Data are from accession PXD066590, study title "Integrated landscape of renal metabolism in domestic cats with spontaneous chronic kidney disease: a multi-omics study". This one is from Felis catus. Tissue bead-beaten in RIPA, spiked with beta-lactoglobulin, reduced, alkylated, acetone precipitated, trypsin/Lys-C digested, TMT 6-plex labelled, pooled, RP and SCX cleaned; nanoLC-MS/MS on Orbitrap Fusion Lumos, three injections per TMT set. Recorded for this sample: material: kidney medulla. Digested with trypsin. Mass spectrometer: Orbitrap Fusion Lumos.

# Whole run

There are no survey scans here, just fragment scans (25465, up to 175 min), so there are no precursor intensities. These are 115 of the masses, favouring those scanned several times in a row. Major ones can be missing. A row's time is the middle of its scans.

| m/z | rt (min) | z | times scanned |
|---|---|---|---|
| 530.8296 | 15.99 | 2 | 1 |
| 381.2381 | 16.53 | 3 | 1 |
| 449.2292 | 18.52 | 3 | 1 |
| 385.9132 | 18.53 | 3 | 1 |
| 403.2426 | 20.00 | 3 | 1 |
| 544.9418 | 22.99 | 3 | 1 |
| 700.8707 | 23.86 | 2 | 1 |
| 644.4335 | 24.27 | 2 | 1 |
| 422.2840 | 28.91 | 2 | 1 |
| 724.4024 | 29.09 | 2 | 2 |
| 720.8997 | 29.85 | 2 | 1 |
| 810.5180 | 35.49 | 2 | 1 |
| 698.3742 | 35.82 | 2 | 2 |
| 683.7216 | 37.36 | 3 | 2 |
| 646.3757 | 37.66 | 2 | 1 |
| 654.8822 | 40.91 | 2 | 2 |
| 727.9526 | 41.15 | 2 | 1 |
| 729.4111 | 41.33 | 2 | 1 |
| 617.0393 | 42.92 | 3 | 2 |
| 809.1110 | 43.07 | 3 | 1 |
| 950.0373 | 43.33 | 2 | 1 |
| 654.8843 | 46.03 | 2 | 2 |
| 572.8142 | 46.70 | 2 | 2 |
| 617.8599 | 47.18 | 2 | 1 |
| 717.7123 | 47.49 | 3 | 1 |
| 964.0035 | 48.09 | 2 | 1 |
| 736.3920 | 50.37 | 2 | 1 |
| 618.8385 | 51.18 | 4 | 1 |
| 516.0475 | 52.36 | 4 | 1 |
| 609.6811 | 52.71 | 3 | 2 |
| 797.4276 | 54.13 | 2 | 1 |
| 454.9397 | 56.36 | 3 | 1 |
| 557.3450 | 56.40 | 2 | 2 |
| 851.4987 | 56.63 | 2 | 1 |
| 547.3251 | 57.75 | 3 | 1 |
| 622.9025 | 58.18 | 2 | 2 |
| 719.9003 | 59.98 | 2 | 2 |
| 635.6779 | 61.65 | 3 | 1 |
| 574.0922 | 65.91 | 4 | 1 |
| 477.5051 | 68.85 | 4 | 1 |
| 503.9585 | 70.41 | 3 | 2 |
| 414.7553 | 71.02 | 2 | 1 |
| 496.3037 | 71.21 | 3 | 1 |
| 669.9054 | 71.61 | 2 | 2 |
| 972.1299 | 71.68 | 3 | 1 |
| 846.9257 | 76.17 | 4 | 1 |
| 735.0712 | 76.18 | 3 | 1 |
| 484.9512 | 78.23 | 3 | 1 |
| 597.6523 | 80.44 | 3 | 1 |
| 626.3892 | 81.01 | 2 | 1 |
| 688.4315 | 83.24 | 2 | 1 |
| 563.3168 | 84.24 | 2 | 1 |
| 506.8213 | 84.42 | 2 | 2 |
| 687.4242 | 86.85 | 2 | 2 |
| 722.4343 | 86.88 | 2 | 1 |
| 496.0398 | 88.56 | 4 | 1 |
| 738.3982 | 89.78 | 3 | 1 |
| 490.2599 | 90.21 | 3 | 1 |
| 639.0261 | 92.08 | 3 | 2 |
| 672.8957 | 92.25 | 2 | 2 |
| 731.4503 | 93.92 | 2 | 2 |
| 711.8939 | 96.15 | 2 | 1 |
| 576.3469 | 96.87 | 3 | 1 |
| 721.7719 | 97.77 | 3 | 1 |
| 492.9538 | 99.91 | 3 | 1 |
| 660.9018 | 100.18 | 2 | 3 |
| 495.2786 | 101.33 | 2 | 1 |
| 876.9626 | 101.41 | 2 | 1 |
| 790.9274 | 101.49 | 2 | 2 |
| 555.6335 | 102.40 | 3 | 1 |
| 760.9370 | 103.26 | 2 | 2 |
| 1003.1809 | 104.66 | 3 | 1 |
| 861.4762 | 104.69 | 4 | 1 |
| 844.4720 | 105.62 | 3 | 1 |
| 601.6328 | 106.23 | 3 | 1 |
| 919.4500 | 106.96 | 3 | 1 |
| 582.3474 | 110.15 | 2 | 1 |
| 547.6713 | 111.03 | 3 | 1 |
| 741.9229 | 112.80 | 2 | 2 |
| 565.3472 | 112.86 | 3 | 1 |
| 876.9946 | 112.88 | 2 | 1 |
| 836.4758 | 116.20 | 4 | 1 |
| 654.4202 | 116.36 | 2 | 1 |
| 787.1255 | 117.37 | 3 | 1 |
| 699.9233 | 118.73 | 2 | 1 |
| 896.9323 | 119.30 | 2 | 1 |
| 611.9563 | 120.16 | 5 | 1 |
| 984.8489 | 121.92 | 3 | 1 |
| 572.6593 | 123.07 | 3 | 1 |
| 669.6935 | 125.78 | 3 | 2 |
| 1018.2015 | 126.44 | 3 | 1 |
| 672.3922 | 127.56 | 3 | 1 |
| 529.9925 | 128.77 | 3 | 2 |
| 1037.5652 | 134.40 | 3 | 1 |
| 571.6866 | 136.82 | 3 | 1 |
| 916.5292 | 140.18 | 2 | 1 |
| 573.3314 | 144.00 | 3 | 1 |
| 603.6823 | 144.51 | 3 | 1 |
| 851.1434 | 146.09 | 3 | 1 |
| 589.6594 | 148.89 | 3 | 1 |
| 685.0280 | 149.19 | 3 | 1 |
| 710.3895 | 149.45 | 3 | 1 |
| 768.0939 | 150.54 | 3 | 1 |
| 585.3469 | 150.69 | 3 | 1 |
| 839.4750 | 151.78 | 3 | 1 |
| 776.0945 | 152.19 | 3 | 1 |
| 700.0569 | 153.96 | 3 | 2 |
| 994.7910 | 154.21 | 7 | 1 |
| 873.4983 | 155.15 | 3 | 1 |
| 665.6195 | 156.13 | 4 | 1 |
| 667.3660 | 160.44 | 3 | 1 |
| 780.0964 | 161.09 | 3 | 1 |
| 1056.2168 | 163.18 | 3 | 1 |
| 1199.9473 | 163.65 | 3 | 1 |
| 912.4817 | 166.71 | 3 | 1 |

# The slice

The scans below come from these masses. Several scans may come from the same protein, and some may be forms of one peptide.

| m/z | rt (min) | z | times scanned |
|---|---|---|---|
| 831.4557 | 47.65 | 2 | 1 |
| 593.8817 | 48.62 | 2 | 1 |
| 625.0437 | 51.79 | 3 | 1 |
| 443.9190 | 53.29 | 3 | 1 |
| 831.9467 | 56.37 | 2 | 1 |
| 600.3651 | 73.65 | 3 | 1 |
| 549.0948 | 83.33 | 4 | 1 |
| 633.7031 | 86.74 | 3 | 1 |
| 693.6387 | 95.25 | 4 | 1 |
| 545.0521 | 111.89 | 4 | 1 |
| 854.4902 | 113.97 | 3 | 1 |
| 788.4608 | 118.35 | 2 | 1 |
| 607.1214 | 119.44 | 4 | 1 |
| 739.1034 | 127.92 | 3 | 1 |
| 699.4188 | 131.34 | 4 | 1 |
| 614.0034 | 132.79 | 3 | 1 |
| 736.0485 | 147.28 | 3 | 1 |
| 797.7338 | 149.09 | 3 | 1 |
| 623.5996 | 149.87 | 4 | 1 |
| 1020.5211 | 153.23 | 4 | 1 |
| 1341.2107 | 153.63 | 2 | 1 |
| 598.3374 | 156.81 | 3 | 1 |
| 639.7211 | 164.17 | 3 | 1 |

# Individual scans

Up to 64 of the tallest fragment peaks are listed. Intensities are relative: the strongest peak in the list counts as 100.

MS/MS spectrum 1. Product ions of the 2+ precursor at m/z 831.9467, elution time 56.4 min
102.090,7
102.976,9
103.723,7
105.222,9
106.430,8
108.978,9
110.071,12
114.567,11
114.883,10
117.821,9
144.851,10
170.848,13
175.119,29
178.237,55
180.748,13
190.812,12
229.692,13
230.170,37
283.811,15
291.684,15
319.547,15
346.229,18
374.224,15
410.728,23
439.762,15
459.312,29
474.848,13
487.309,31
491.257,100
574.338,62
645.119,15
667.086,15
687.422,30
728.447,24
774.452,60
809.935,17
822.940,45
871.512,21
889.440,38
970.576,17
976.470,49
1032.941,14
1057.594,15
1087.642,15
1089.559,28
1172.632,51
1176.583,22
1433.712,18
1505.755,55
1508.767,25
Explained peaks: y1 (175.119), y4 (491.257), y8 (889.440), y9 (976.470), y10 (1089.559), y11 (1176.583), b2 (374.224), b3 (487.309), b4 (574.338), b5 (687.422), b6 (774.452), b7 (871.512), b8 (970.576), b9 (1057.594), b10 (1172.632), a2 (346.229), a3 (459.312), p-H2O++ (822.940), tag ion (230.170)
Peptide: [TMT6plex]-GSLSLSPVSN[Deamidated]TSQR
P(correct): 0.99
Source protein: Sterol carrier protein 2 (SCP2, A0ABI7ZBT2)

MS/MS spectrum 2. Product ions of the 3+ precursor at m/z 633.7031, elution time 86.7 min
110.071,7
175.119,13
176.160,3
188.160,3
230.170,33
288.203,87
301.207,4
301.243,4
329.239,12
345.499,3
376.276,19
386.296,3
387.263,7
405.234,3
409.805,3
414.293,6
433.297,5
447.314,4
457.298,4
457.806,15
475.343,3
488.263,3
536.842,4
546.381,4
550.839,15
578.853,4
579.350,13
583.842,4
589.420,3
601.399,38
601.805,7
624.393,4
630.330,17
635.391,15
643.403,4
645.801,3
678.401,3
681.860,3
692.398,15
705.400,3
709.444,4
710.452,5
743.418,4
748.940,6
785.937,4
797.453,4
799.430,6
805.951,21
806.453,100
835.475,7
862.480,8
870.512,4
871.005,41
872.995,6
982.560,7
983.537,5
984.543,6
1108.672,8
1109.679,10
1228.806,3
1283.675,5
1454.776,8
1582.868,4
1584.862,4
Explained peaks: y1 (175.119), y2 (288.203), y7 (799.430), y8++ (578.853), y9++ (635.391), y12++ (785.937), b1 (329.239), b4 (630.330), b5 (743.418), b6++ (550.839), b7++ (579.350), b9++ (692.398), b10++ (748.940), b11++ (806.453), b11-H2O++ (797.453), a1 (301.243), int. GDLK[TMT6plex] (643.403), tag ion (230.170)
Peptide: [TMT6plex]-VEGDLK[TMT6plex]GPEIDLR
P(correct): 0.99
Source protein: PDZ domain-containing protein (AHNAK, A0ABI8ARC1)

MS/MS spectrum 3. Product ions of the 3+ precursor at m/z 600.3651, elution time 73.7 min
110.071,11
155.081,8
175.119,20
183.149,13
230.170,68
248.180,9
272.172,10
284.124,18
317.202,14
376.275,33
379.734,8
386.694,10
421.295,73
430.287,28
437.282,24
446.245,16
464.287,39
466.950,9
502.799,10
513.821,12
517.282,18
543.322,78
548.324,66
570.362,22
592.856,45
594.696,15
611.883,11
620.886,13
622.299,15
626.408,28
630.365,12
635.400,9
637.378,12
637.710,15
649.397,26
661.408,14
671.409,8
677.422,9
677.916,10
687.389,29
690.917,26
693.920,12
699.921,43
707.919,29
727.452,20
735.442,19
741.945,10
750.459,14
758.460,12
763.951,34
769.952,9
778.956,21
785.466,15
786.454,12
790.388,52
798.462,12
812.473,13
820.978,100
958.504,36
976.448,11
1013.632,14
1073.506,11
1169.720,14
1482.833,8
Explained peaks: y1 (175.119), y2 (272.172), y5++ (421.295), y7 (1013.632), y9 (1169.720), y11++ (677.422), y12++ (741.945), b1 (317.202), b2 (446.245), b3 (517.282), b4 (630.365), b5 (687.389), b6 (786.454), b8 (958.504), b10++ (707.919), a6 (758.460), tag ion (230.170)
Peptide: [TMT6plex]-SEALGVGDVK[TMT6plex]LPR
P(correct): 0.99
Source protein: Testin (TES, A0M8S5)

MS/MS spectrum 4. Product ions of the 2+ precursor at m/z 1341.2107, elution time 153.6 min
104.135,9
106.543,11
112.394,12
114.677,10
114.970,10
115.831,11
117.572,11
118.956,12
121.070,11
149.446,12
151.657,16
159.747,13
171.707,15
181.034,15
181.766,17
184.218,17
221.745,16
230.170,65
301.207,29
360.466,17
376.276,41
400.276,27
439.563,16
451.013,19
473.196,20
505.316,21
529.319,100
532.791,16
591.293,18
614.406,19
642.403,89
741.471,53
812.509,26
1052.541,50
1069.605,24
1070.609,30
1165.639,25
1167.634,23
Explained peaks: y1 (376.276), y2 (505.316), y7 (1052.541), y8 (1165.639), b1 (301.207), b2 (400.276), b3 (529.319), b4 (642.403), b5 (741.471), b6 (812.509), b8 (1069.605), a4 (614.406), tag ion (230.170), b8 iso1 (1070.609)
Peptide: [TMT6plex]-AVEIVAQEMVTDLPSSFEEK[TMT6plex] via the M+1 peak
P(correct): 0.99
Source protein: Sterol carrier protein 2 (SCP2, A0ABI7ZBT2)

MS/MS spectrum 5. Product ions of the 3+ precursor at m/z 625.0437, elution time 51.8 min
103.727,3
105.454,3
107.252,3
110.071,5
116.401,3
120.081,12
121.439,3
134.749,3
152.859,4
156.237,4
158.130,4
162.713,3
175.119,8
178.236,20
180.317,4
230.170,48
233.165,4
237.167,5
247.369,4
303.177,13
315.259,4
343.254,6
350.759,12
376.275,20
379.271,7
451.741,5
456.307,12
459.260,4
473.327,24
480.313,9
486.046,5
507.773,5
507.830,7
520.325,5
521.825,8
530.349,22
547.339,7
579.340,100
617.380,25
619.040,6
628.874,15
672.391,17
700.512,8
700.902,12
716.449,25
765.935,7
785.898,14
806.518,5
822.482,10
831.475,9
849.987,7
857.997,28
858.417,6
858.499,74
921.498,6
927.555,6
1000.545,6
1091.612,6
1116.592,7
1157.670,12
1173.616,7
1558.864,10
Explained peaks: y1 (376.275), y2 (473.327), y2++ (237.167), y3 (530.349), y4 (617.380), y5 (716.449), y6 (831.475), y9 (1116.592), y10 (1173.616), y11++ (765.935), b1 (343.254), b2 (700.512), b2++ (350.759), b3++ (379.271), b5++ (456.307), b6++ (521.825), b7 (1157.670), b7++ (579.340), b8++ (628.874), b9++ (672.391), b10++ (700.902), a1 (315.259), p-H2O+++ (619.040), tag ion (230.170)
Peptide: [TMT6plex]-LK[TMT6plex]GPGMDVSGPK[TMT6plex]
P(correct): 0.99
Source protein: PDZ domain-containing protein (AHNAK, A0ABI8ARC1)

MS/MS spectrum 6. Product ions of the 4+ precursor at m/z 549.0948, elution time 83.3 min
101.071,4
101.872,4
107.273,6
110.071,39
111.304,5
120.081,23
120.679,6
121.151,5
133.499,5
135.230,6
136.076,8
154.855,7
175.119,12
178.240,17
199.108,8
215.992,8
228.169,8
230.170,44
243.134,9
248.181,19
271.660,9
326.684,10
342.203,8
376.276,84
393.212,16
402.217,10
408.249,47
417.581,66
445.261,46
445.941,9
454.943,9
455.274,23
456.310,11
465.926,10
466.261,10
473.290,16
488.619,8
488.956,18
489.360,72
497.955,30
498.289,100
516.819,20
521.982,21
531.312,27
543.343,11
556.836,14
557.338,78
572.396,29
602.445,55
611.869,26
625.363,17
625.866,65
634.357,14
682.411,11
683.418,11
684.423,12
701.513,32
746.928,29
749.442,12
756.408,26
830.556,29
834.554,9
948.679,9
Explained peaks: y1 (376.276), y2 (489.360), y3 (602.445), y4 (701.513), y5 (830.556), b2 (445.261), b5 (756.408), b6++ (557.338), b7++ (625.866), b7+++ (417.581), b8++ (682.411), b8+++ (455.274), b9++ (746.928), b9+++ (498.289), b10+++ (531.312), int. LE (243.134), int. LEV (342.203), int. DK[TMT6plex] (473.290), imm(H) (110.071), tag ion (230.170)
Peptide: [TMT6plex]-TNPVDK[TMT6plex]HLEVLIK[TMT6plex]
P(correct): 0.99
Source protein: Sterol carrier protein 2 (SCP2, A0ABI7ZBT2)

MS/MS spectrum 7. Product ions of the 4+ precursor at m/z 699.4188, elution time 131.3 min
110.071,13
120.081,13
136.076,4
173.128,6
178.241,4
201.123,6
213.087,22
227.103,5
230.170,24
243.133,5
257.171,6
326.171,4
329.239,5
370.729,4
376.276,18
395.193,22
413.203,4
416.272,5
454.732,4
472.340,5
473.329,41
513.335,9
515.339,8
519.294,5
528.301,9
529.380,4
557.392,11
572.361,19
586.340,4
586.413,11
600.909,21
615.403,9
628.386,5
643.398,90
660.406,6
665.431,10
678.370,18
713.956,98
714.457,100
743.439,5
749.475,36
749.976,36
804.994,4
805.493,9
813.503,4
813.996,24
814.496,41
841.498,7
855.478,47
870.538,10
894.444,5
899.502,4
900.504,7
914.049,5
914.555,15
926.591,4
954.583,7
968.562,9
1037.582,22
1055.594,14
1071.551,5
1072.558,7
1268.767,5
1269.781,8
Explained peaks: y1 (376.276), y2 (473.329), y3 (586.413), y4++ (472.340), y6++ (557.392), y7++ (600.909), y8++ (665.431), y9++ (713.956), y10++ (749.475), y11++ (813.996), y12++ (870.538), y13++ (914.049), b1 (329.239), b2 (416.272), b3 (515.339), b4 (572.361), b5 (643.398), b7 (855.478), b8 (968.562), b9 (1055.594), y11-H2O++ (804.994), b9-H2O (1037.582), a5 (615.403), int. LS-CO (173.128), int. LS (201.123), int. PD (213.087), int. PE (227.103), int. LE (243.133), int. PDL (326.171), int. PDLS (413.203), int. PESGIK[TMT6plex] (841.498), tag ion (230.170), y9++ iso1 (714.457), y10++ iso1 (749.976), y11++ iso1 (814.496)
Peptide: [TMT6plex]-VSVGAPDLSLEAPESGIK[TMT6plex]LPK[TMT6plex]
P(correct): 0.99
Source protein: PDZ domain-containing protein (AHNAK, A0ABI8ARC1)

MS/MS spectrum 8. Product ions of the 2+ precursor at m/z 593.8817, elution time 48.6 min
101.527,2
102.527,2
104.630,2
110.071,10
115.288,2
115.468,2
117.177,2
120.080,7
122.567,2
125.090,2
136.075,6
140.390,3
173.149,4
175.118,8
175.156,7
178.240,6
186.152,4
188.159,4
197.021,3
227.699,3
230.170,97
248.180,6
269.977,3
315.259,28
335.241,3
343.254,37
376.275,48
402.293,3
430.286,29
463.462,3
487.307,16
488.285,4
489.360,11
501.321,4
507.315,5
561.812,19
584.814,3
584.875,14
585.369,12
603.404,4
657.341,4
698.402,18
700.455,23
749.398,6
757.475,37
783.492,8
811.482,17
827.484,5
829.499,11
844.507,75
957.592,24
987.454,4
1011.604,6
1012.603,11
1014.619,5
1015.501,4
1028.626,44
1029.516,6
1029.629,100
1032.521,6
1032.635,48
Explained peaks: y1 (376.275), y2 (489.360), y3 (603.404), y4 (700.455), y5 (757.475), y6 (844.507), b1 (343.254), b2 (430.286), b3 (487.307), b5 (698.402), b6 (811.482), y6-NH3 (827.484), a1 (315.259), a2 (402.293), a6 (783.492), p-H2O++ (584.875), p-NH3++ (585.369), tag ion (230.170)
Peptide: [TMT6plex]-LSGPNLK[TMT6plex]
P(correct): 0.99
Source protein: PDZ domain-containing protein (AHNAK, A0ABI8ARC1)

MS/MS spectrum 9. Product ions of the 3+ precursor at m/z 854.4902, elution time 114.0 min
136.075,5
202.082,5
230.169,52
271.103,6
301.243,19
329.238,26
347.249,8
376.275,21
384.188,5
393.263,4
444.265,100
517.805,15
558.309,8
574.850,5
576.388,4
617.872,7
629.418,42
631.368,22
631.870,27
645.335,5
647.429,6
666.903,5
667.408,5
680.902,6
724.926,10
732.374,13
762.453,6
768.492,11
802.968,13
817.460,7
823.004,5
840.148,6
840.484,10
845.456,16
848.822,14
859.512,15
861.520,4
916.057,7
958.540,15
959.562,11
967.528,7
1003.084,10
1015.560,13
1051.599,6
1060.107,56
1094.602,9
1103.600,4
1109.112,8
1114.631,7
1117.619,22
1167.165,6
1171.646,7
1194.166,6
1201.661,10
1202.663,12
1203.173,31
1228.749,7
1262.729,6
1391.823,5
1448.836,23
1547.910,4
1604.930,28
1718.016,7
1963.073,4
Explained peaks: y1 (376.275), y3 (576.388), y4 (647.429), y5 (762.453), y6 (861.520), y10 (1201.661), b5++ (517.805), b7++ (631.368), b8++ (680.902), y4-H2O (629.418), tag ion (230.169), b7++ iso1 (631.870), y10 iso1 (1202.663)
Peptide: [TMT6plex]-K[TMT6plex]QGFDLNVPGGEVDASLK[TMT6plex]
P(correct): 0.90
Source protein: PDZ domain-containing protein (AHNAK, A0ABI8ARC1)

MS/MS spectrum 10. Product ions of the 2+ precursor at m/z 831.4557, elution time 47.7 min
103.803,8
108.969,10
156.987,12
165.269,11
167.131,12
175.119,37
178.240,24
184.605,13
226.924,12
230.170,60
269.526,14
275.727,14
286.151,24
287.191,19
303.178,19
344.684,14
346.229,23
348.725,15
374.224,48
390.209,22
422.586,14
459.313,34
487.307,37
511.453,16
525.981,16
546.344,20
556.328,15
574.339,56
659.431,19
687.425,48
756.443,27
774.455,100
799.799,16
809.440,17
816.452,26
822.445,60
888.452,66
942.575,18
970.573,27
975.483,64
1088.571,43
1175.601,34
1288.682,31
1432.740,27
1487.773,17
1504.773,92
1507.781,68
Against scan 1, the neutral mass is about 0.98 Da lighter. Shared peaks include that scan's b2, b3, b4, b5, b6, b8 and y1. Shifted by that mass: scan 1's y8 to 888.452, y9 to 975.483, y10 to 1088.571, y11 to 1175.601.
Explained peaks: y1 (175.119), y2 (303.178), y3 (390.209), y8 (888.452), y9 (975.483), y10 (1088.571), y11 (1175.601), y12 (1288.682), b1 (287.191), b2 (374.224), b3 (487.307), b4 (574.339), b5 (687.425), b6 (774.455), b8 (970.573), y2-NH3 (286.151), b4-H2O (556.328), b6-H2O (756.443), a2 (346.229), a3 (459.313), a4 (546.344), a5 (659.431), a8 (942.575), p-H2O++ (822.445), tag ion (230.170)
Peptide: [TMT6plex]-GSLSLSPVSNTSQR
P(correct): 0.99
Source protein: Sterol carrier protein 2 (SCP2, A0ABI7ZBT2)

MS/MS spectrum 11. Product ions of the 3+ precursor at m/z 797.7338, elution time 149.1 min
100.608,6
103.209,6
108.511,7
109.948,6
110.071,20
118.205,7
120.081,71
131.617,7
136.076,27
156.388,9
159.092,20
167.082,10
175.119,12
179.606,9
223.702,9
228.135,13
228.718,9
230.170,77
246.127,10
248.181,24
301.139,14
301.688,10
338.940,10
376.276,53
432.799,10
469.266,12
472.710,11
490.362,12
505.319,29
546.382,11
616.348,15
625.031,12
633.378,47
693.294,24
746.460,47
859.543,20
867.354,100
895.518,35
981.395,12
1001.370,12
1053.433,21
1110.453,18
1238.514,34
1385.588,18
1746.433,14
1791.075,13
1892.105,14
Explained peaks: y1 (376.276), y2 (505.319), y3 (633.378), y4 (746.460), y5 (859.543), b5 (867.354), b6 (1053.433), b7 (1110.453), b8 (1238.514), b9 (1385.588), y3-NH3 (616.348), imm(F) (120.081), imm(W) (159.092), tag ion (230.170)
Peptide: [TMT6plex]-TC[Carbamidomethyl]C[Carbamidomethyl]TDWGQFFLIQEK[TMT6plex]
P(correct): 0.99
Source protein: Major facilitator superfamily (MFS) profile domain-containing protein (SLC37A4, A0ABI7Y3C4)

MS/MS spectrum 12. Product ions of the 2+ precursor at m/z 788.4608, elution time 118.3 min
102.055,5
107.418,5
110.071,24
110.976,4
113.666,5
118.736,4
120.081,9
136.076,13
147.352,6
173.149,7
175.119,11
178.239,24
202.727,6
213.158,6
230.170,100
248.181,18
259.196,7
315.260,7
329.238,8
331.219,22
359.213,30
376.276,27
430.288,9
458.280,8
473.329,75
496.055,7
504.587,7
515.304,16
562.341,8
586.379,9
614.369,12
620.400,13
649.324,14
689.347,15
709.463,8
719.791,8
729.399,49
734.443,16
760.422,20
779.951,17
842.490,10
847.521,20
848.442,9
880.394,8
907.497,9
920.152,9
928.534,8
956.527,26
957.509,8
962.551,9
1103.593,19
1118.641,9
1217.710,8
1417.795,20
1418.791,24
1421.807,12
Explained peaks: y1 (376.276), y2 (473.329), y3 (620.400), y4 (734.443), y5 (847.521), y6 (962.551), y8 (1118.641), y9 (1217.710), b1 (359.213), b2 (458.280), b3 (515.304), b4 (614.369), b5 (729.399), b6 (842.490), b7 (956.527), b8 (1103.593), a1 (331.219), a2 (430.288), a4 (586.379), a7 (928.534), p-NH3++ (779.951), imm(E) (102.055), imm(F) (120.081), tag ion (230.170)
Peptide: [TMT6plex]-EVGVDINFPK[TMT6plex]
P(correct): 0.99
Source protein: PDZ domain-containing protein (AHNAK, A0ABI8ARC1)

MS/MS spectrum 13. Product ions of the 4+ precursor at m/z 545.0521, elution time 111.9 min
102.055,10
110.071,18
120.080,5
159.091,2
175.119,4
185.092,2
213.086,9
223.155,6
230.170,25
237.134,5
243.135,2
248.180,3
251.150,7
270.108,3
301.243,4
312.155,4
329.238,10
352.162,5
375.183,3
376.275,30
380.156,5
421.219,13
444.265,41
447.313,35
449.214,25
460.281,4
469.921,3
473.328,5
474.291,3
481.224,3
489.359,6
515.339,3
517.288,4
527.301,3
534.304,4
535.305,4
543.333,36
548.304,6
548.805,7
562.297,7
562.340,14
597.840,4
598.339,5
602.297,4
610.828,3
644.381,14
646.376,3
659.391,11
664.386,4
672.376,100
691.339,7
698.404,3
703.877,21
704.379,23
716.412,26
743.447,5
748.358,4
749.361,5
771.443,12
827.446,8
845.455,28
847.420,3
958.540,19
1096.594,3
Explained peaks: y1 (376.275), y2 (447.313), y3 (562.340), y4 (659.391), y5 (716.412), y6 (845.455), y7 (958.540), y8++ (548.304), y9++ (597.840), y11++ (703.877), b1 (329.238), b2 (444.265), b3 (543.333), b4 (672.376), b5 (771.443), y5-H2O (698.404), y6-H2O (827.446), a1 (301.243), a3 (515.339), a4 (644.381), a5 (743.447), int. PD-CO (185.092), int. PD (213.086), int. HI-CO (223.155), int. VH (237.134), int. IE (243.135), int. HI (251.150), int. GPD (270.108), int. VPD (312.155), int. DVH (352.162), int. PDVH (449.214), int. PDVHI (562.297), int. PDVHIE (691.339), imm(E) (102.055), imm(H) (110.071), tag ion (230.170), y8++ iso1 (548.805), y9++ iso1 (598.339), y11++ iso1 (704.379)
Peptide: [TMT6plex]-VDVEVPDVHIEGPDAK[TMT6plex]
P(correct): 0.99
Source protein: PDZ domain-containing protein (AHNAK, A0ABI8ARC1)

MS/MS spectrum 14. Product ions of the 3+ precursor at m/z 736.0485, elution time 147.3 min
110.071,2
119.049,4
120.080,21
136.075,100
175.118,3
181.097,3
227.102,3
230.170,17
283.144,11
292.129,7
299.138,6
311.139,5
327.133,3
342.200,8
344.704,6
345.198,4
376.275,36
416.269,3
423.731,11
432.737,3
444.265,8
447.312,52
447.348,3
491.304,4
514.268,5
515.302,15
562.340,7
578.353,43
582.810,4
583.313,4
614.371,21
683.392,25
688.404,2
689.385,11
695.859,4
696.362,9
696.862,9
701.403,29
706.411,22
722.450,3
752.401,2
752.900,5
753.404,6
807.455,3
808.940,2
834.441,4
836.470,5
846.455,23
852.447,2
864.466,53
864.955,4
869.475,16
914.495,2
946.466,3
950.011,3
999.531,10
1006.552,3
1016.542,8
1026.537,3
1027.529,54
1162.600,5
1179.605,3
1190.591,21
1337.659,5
Explained peaks: y1 (376.275), y2 (447.312), y3 (578.353), y4 (706.411), y5 (869.475), y6 (1016.542), y7 (1179.605), b1 (345.198), b2 (444.265), b3 (515.302), b4 (614.371), b5 (701.403), b6 (864.466), b7 (1027.529), b8 (1190.591), b9 (1337.659), y4-H2O (688.404), y4-NH3 (689.385), y5-NH3 (852.447), b5-H2O (683.392), b6-H2O (846.455), a2 (416.269), a6 (836.470), a7 (999.531), a8 (1162.600), int. YF-CO (283.144), int. YQ (292.129), int. YY-CO (299.138), int. YF (311.139), int. YY (327.133), imm(F) (120.080), imm(Y) (136.075), tag ion (230.170)
Peptide: [TMT6plex]-DVAVSYYYFYQMAK[TMT6plex]
P(correct): 0.99
Source protein: Sulfotransferase (LOC101086557, A0ABI7X3L8)

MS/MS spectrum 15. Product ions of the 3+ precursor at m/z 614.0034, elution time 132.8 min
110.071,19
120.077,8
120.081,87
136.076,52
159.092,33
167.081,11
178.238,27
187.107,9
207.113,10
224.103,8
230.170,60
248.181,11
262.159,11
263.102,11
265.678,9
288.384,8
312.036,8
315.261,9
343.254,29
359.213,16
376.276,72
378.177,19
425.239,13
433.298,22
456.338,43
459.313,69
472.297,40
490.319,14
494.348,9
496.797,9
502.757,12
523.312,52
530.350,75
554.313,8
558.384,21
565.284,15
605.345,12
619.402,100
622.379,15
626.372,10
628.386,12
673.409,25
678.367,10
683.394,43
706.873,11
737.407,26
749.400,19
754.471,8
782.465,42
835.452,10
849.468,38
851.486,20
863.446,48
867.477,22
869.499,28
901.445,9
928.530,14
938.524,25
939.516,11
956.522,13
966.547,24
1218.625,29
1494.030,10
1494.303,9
Explained peaks: y1 (376.276), y2 (523.312), y2++ (262.159), y3 (622.379), y4 (737.407), b1 (343.254), b2 (456.338), b3 (619.402), b4 (782.465), b5 (869.499), b6 (956.522), b8 (1218.625), y2-CH4SO (459.313), y3-CH4SO (558.384), y4-CH4SO (673.409), b5-H2O (851.486), b6-H2O (938.524), a1 (315.261), a4 (754.471), a6 (928.530), int. FD (263.102), imm(F) (120.081), imm(Y) (136.076), tag ion (230.170)
Peptide: [TMT6plex]-ILYYSSFDVM[Oxidation]K[TMT6plex]
P(correct): 0.99
Source protein: Sulfotransferase (LOC101086557, A0ABI7X3L8)
Likely co-fragmented peptide: [TMT6plex]-YGDLANWM[Oxidation]IPGK[TMT6plex]/3 at m/z 613.67, with y2 (433.298), y3 (530.350), b3 (565.284), b4 (678.367), b5 (749.400), b6 (863.446)

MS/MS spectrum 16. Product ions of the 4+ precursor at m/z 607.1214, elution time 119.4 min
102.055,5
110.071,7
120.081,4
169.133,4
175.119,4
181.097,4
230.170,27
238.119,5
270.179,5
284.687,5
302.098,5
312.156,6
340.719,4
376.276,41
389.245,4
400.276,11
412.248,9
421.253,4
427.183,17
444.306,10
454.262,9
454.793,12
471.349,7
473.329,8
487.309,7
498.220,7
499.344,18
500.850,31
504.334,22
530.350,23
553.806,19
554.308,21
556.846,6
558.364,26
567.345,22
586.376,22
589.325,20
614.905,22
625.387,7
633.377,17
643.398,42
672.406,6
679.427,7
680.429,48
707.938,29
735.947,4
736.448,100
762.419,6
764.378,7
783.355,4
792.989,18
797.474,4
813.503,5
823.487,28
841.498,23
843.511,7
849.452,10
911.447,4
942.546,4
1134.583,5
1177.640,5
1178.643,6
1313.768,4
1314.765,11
Explained peaks: y1 (376.276), y2 (473.329), y3 (530.350), y4++ (444.306), y5++ (500.850), y6++ (558.364), y7++ (614.905), y8++ (679.427), y9++ (707.938), y10++ (736.448), y11++ (792.989), y12++ (843.511), b2 (400.276), b3 (499.344), b4 (586.376), b5 (643.398), b7 (841.498), b5-H2O (625.387), b7-H2O (823.487), a3 (471.349), a7 (813.503), imm(E) (102.055), tag ion (230.170)
Peptide: [TMT6plex]-IGVSGPTLGGELDLK[TMT6plex]GPK[TMT6plex]
P(correct): 0.99
Source protein: PDZ domain-containing protein (AHNAK, A0ABI8ARC1)

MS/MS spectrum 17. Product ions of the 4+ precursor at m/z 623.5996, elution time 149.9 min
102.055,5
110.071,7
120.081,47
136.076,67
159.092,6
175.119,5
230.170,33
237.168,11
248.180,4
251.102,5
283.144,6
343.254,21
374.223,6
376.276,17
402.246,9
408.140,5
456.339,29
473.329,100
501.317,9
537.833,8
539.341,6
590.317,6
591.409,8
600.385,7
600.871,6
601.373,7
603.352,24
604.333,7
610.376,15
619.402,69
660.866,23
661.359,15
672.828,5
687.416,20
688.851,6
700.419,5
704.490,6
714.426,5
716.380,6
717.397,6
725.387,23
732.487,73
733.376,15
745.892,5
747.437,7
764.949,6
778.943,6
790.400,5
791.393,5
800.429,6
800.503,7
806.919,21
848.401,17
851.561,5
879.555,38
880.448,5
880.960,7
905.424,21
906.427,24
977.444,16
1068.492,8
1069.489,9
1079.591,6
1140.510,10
Explained peaks: y1 (376.276), y2 (473.329), y2++ (237.168), y4 (717.397), y5++ (537.833), y6++ (603.352), y7++ (660.866), y8++ (725.387), y9++ (806.919), y10++ (880.448), b1 (343.254), b2 (456.339), b3 (619.402), b4 (732.487), b5 (879.555), y8-H2O++ (716.380), a3 (591.409), a4 (704.490), a5 (851.561), int. YED (408.140), int. DMK[TMT6plex] (604.333), int. EDMK[TMT6plex] (733.376), imm(E) (102.055), imm(F) (120.081), imm(Y) (136.076), tag ion (230.170)
Peptide: [TMT6plex]-ILYLFYEDMK[TMT6plex]EDPK[TMT6plex]
P(correct): 0.95
Other contenders: [TMT6plex]-ILYIFYEDMK[TMT6plex]EDPK[TMT6plex], 0.05
Source protein: Sulfotransferase (LOC101086557, A0ABI7X3L8)
Likely co-fragmented peptide: [TMT6plex]-LSC[Carbamidomethyl]AEDYLSVVLNR/3 at m/z 623.33, with y1 (175.119), y3 (402.246), y4 (501.317), b3 (590.317), y5 (600.385), b4 (661.359), y6 (687.416), b5 (790.400), y7 (800.503), b6 (905.424), b7 (1068.492)

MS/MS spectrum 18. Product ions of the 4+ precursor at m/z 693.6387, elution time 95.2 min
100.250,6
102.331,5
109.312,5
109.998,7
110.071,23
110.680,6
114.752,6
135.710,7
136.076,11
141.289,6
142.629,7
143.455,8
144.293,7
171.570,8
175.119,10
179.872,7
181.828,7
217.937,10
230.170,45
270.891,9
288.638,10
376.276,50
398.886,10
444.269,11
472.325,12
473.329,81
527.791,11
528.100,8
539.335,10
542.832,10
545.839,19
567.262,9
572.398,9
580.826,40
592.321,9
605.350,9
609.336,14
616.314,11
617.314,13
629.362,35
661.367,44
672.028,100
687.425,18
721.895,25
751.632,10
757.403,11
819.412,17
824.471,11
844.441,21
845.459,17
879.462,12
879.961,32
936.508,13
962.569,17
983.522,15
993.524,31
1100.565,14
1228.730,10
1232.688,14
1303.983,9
Explained peaks: y1 (376.276), y2 (473.329), y3 (572.398), y4 (687.425), y8++ (542.832), b5 (617.314), b7++ (580.826), b8++ (609.336), b10++ (721.895), b11++ (757.403), b13++ (844.441), b14++ (879.961), b15++ (936.508), b16++ (993.524), b18++ (1100.565), tag ion (230.170)
Peptide: [TMT6plex]-GSGGEWK[TMT6plex]GPQASSALNVDVPK[TMT6plex]
P(correct): 0.99
Source protein: PDZ domain-containing protein (AHNAK, A0ABI8ARC1)

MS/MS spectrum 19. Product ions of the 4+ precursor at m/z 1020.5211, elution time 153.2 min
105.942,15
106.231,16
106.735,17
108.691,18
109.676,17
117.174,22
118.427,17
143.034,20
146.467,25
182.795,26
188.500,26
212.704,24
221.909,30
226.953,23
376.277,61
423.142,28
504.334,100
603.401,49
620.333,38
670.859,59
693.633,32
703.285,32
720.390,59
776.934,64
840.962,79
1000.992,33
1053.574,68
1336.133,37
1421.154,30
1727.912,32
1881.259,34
Explained peaks: y1 (376.277), y2 (504.334), y3 (603.401), y7 (1053.574), b8++ (620.333), b9++ (670.859), b10++ (720.390), b11++ (776.934), b12++ (840.962), b14++ (1000.992), b22++ (1336.133)
Peptide: [TMT6plex]-SREVFDYLTVLQC[Carbamidomethyl]C[Carbamidomethyl]PTSDGAAAAVLASDTFVQK[TMT6plex] via the M+1 peak
P(correct): 0.90
Source protein: Sterol carrier protein 2 (SCP2, A0ABI7ZBT2)

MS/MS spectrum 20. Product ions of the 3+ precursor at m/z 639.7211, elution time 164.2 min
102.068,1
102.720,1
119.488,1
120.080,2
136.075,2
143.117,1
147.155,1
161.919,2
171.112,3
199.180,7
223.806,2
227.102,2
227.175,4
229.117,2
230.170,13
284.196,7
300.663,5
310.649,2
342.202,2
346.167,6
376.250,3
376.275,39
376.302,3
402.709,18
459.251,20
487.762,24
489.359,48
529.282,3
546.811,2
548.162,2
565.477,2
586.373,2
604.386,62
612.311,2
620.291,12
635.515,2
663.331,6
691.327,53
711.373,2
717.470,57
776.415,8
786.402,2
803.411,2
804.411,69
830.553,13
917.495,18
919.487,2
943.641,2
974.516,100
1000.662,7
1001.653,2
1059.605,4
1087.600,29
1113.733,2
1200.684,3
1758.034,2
Explained peaks: y1 (376.275), y2 (489.359), y3 (604.386), y4 (717.470), y5 (830.553), y6 (943.641), y7 (1000.662), y8 (1113.733), b3 (620.291), b4 (691.327), b5 (804.411), b6 (917.495), b7 (974.516), b8 (1087.600), b9 (1200.684), y3-H2O (586.373), b5-H2O (786.402), a4 (663.331), a5 (776.415), a8 (1059.605), int. LG-CO (143.117), int. LG (171.112), int. LL-CO (199.180), int. LL (227.175), int. LD (229.117), int. LLG (284.196), int. LLD (342.202), tag ion (230.170)
Peptide: [TMT6plex]-TEC[Carbamidomethyl]ALLGLLLDLK[TMT6plex]
P(correct): 0.99
Source protein: Calcium-transporting ATPase (ATP2B1, A0ABI7X7K9)

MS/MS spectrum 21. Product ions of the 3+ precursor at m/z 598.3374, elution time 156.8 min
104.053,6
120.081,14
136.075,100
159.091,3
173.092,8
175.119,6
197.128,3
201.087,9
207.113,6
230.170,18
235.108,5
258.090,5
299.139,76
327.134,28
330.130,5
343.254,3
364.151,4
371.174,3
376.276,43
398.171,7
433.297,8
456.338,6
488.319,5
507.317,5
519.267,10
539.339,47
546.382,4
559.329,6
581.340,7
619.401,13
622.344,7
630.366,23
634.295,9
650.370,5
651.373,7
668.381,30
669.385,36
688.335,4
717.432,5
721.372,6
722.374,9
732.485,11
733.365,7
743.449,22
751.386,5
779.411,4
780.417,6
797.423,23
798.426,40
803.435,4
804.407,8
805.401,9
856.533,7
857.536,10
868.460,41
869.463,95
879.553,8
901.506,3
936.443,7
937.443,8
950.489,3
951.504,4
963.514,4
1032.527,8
Compared with scan 17, the neutral mass is about 698.38 Da lighter. Recurring here: that scan's b1, b2, b3, b4, b5 and y1.
Explained peaks: y1 (376.276), y2 (507.317), y3 (622.344), y4 (751.386), b1 (343.254), b2 (456.338), b3 (619.401), b4 (732.485), b5 (879.553), imm(M) (104.053), imm(F) (120.081), imm(Y) (136.075), tag ion (230.170)
Peptide: [TMT6plex]-ILYLFYEDMK[TMT6plex]
P(correct): 0.95
Other contenders: [TMT6plex]-ILYIFYEDMK[TMT6plex], 0.05
Source protein: Sulfotransferase (LOC101086557, A0ABI7X3L8)

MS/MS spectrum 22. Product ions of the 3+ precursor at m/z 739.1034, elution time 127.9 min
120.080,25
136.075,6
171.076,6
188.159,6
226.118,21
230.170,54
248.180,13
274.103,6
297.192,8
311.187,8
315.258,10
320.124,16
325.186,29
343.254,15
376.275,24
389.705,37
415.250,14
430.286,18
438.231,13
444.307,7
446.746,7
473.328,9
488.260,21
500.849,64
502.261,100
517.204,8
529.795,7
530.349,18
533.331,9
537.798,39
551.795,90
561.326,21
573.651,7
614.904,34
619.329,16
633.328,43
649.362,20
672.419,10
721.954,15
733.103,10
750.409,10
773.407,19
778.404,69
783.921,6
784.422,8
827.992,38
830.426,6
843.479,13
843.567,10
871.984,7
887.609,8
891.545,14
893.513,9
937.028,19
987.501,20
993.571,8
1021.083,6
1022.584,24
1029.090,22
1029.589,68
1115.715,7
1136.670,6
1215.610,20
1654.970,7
Explained peaks: y1 (376.275), y2 (473.328), y3 (530.349), y4 (887.609), y4++ (444.307), y5++ (500.849), y6 (1115.715), y7++ (614.904), y8++ (672.419), y9++ (721.954), y11 (1654.970), y11++ (827.992), y12++ (893.513), y13++ (937.028), b1 (343.254), b2 (430.286), b3 (561.326), b5 (773.407), b7 (987.501), b9 (1215.610), b11++ (843.479), b12++ (871.984), a1 (315.258), a3 (533.331), p-H2O+++ (733.103), tag ion (230.170)
Peptide: [TMT6plex]-ISMPDVDLDLK[TMT6plex]GPK[TMT6plex]
P(correct): 0.99
Source protein: PDZ domain-containing protein (AHNAK, A0ABI8ARC1)

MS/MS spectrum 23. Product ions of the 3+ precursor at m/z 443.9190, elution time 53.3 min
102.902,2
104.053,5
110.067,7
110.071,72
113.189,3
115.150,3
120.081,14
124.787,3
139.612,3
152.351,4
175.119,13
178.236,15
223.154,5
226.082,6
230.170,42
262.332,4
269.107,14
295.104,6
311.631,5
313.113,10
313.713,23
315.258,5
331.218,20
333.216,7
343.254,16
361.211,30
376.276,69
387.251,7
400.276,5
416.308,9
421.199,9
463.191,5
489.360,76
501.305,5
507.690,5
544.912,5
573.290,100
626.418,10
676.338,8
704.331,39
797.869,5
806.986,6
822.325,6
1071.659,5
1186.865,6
Explained peaks: y1 (376.276), y2 (489.360), y3 (626.418), y3++ (313.713), b1 (361.211), b3 (573.290), b4 (704.331), b5++ (421.199), a1 (333.216), a4 (676.338), int. MH (269.107), imm(M) (104.053), imm(H) (110.071), tag ion (230.170)
Peptide: [TMT6plex]-MPDMHIK[TMT6plex]
P(correct): 0.98
Source protein: PDZ domain-containing protein (AHNAK, A0ABI8ARC1)

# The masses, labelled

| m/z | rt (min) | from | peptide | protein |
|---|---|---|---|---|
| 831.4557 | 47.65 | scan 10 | [TMT6plex]-GSLSLSPVSNTSQR | SCP2 |
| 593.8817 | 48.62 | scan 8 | [TMT6plex]-LSGPNLK[TMT6plex] | AHNAK |
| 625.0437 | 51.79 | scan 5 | [TMT6plex]-LK[TMT6plex]GPGMDVSGPK[TMT6plex] | AHNAK |
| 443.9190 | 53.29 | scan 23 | [TMT6plex]-MPDMHIK[TMT6plex] | AHNAK |
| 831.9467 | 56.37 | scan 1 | [TMT6plex]-GSLSLSPVSN[Deamidated]TSQR | SCP2 |
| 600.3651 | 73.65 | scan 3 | [TMT6plex]-SEALGVGDVK[TMT6plex]LPR | TES |
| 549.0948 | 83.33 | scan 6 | [TMT6plex]-TNPVDK[TMT6plex]HLEVLIK[TMT6plex] | SCP2 |
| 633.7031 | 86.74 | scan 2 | [TMT6plex]-VEGDLK[TMT6plex]GPEIDLR | AHNAK |
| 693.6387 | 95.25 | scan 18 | [TMT6plex]-GSGGEWK[TMT6plex]GPQASSALNVDVPK[TMT6plex] | AHNAK |
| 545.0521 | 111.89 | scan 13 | [TMT6plex]-VDVEVPDVHIEGPDAK[TMT6plex] | AHNAK |
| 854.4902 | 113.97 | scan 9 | [TMT6plex]-K[TMT6plex]QGFDLNVPGGEVDASLK[TMT6plex] | AHNAK |
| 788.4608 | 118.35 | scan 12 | [TMT6plex]-EVGVDINFPK[TMT6plex] | AHNAK |
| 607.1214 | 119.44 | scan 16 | [TMT6plex]-IGVSGPTLGGELDLK[TMT6plex]GPK[TMT6plex] | AHNAK |
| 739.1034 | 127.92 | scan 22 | [TMT6plex]-ISMPDVDLDLK[TMT6plex]GPK[TMT6plex] | AHNAK |
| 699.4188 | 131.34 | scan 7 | [TMT6plex]-VSVGAPDLSLEAPESGIK[TMT6plex]LPK[TMT6plex] | AHNAK |
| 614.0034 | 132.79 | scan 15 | [TMT6plex]-ILYYSSFDVM[Oxidation]K[TMT6plex] | Sulfotransferase (A0ABI7X3L8) |
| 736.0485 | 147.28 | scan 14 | [TMT6plex]-DVAVSYYYFYQMAK[TMT6plex] | Sulfotransferase (A0ABI7X3L8) |
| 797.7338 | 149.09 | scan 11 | [TMT6plex]-TC[Carbamidomethyl]C[Carbamidomethyl]TDWGQFFLIQEK[TMT6plex] | SLC37A4 |
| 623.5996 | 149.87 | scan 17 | [TMT6plex]-ILYLFYEDMK[TMT6plex]EDPK[TMT6plex] | Sulfotransferase (A0ABI7X3L8) |
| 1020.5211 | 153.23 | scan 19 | [TMT6plex]-SREVFDYLTVLQC[Carbamidomethyl]C[Carbamidomethyl]PTSDGAAAAVLASDTFVQK[TMT6plex] via the M+1 peak | SCP2 |
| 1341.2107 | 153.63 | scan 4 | [TMT6plex]-AVEIVAQEMVTDLPSSFEEK[TMT6plex] via the M+1 peak | SCP2 |
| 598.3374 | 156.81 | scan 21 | [TMT6plex]-ILYLFYEDMK[TMT6plex] | Sulfotransferase (A0ABI7X3L8) |
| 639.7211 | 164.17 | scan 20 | [TMT6plex]-TEC[Carbamidomethyl]ALLGLLLDLK[TMT6plex] | ATP2B1 |

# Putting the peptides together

- Scans 1, 4, 6, 10 and 19: 4 peptides of Sterol carrier protein 2 (SCP2, A0ABI7ZBT2). These scans cover residues 141-167, 230-262 and 269-288 of its 562 residues.
- Scans 2, 5, 7, 8, 9, 12, 13, 16, 18, 22 and 23: 11 peptides of PDZ domain-containing protein (AHNAK, A0ABI8ARC1). These scans cover residues 3555-3567, 4211-4226, 4436-4442, 4708-4721, 4758-4764, 4789-4806, 4899-4916, 5002-5013, 5245-5265, 5462-5482 and 5539-5548 of its 5751 residues.
- Scans 14, 15, 17 and 21: 4 peptides of Sulfotransferase (LOC101086557, A0ABI7X3L8). These scans cover residues 134-147, 188-201 and 223-233 of its 295 residues.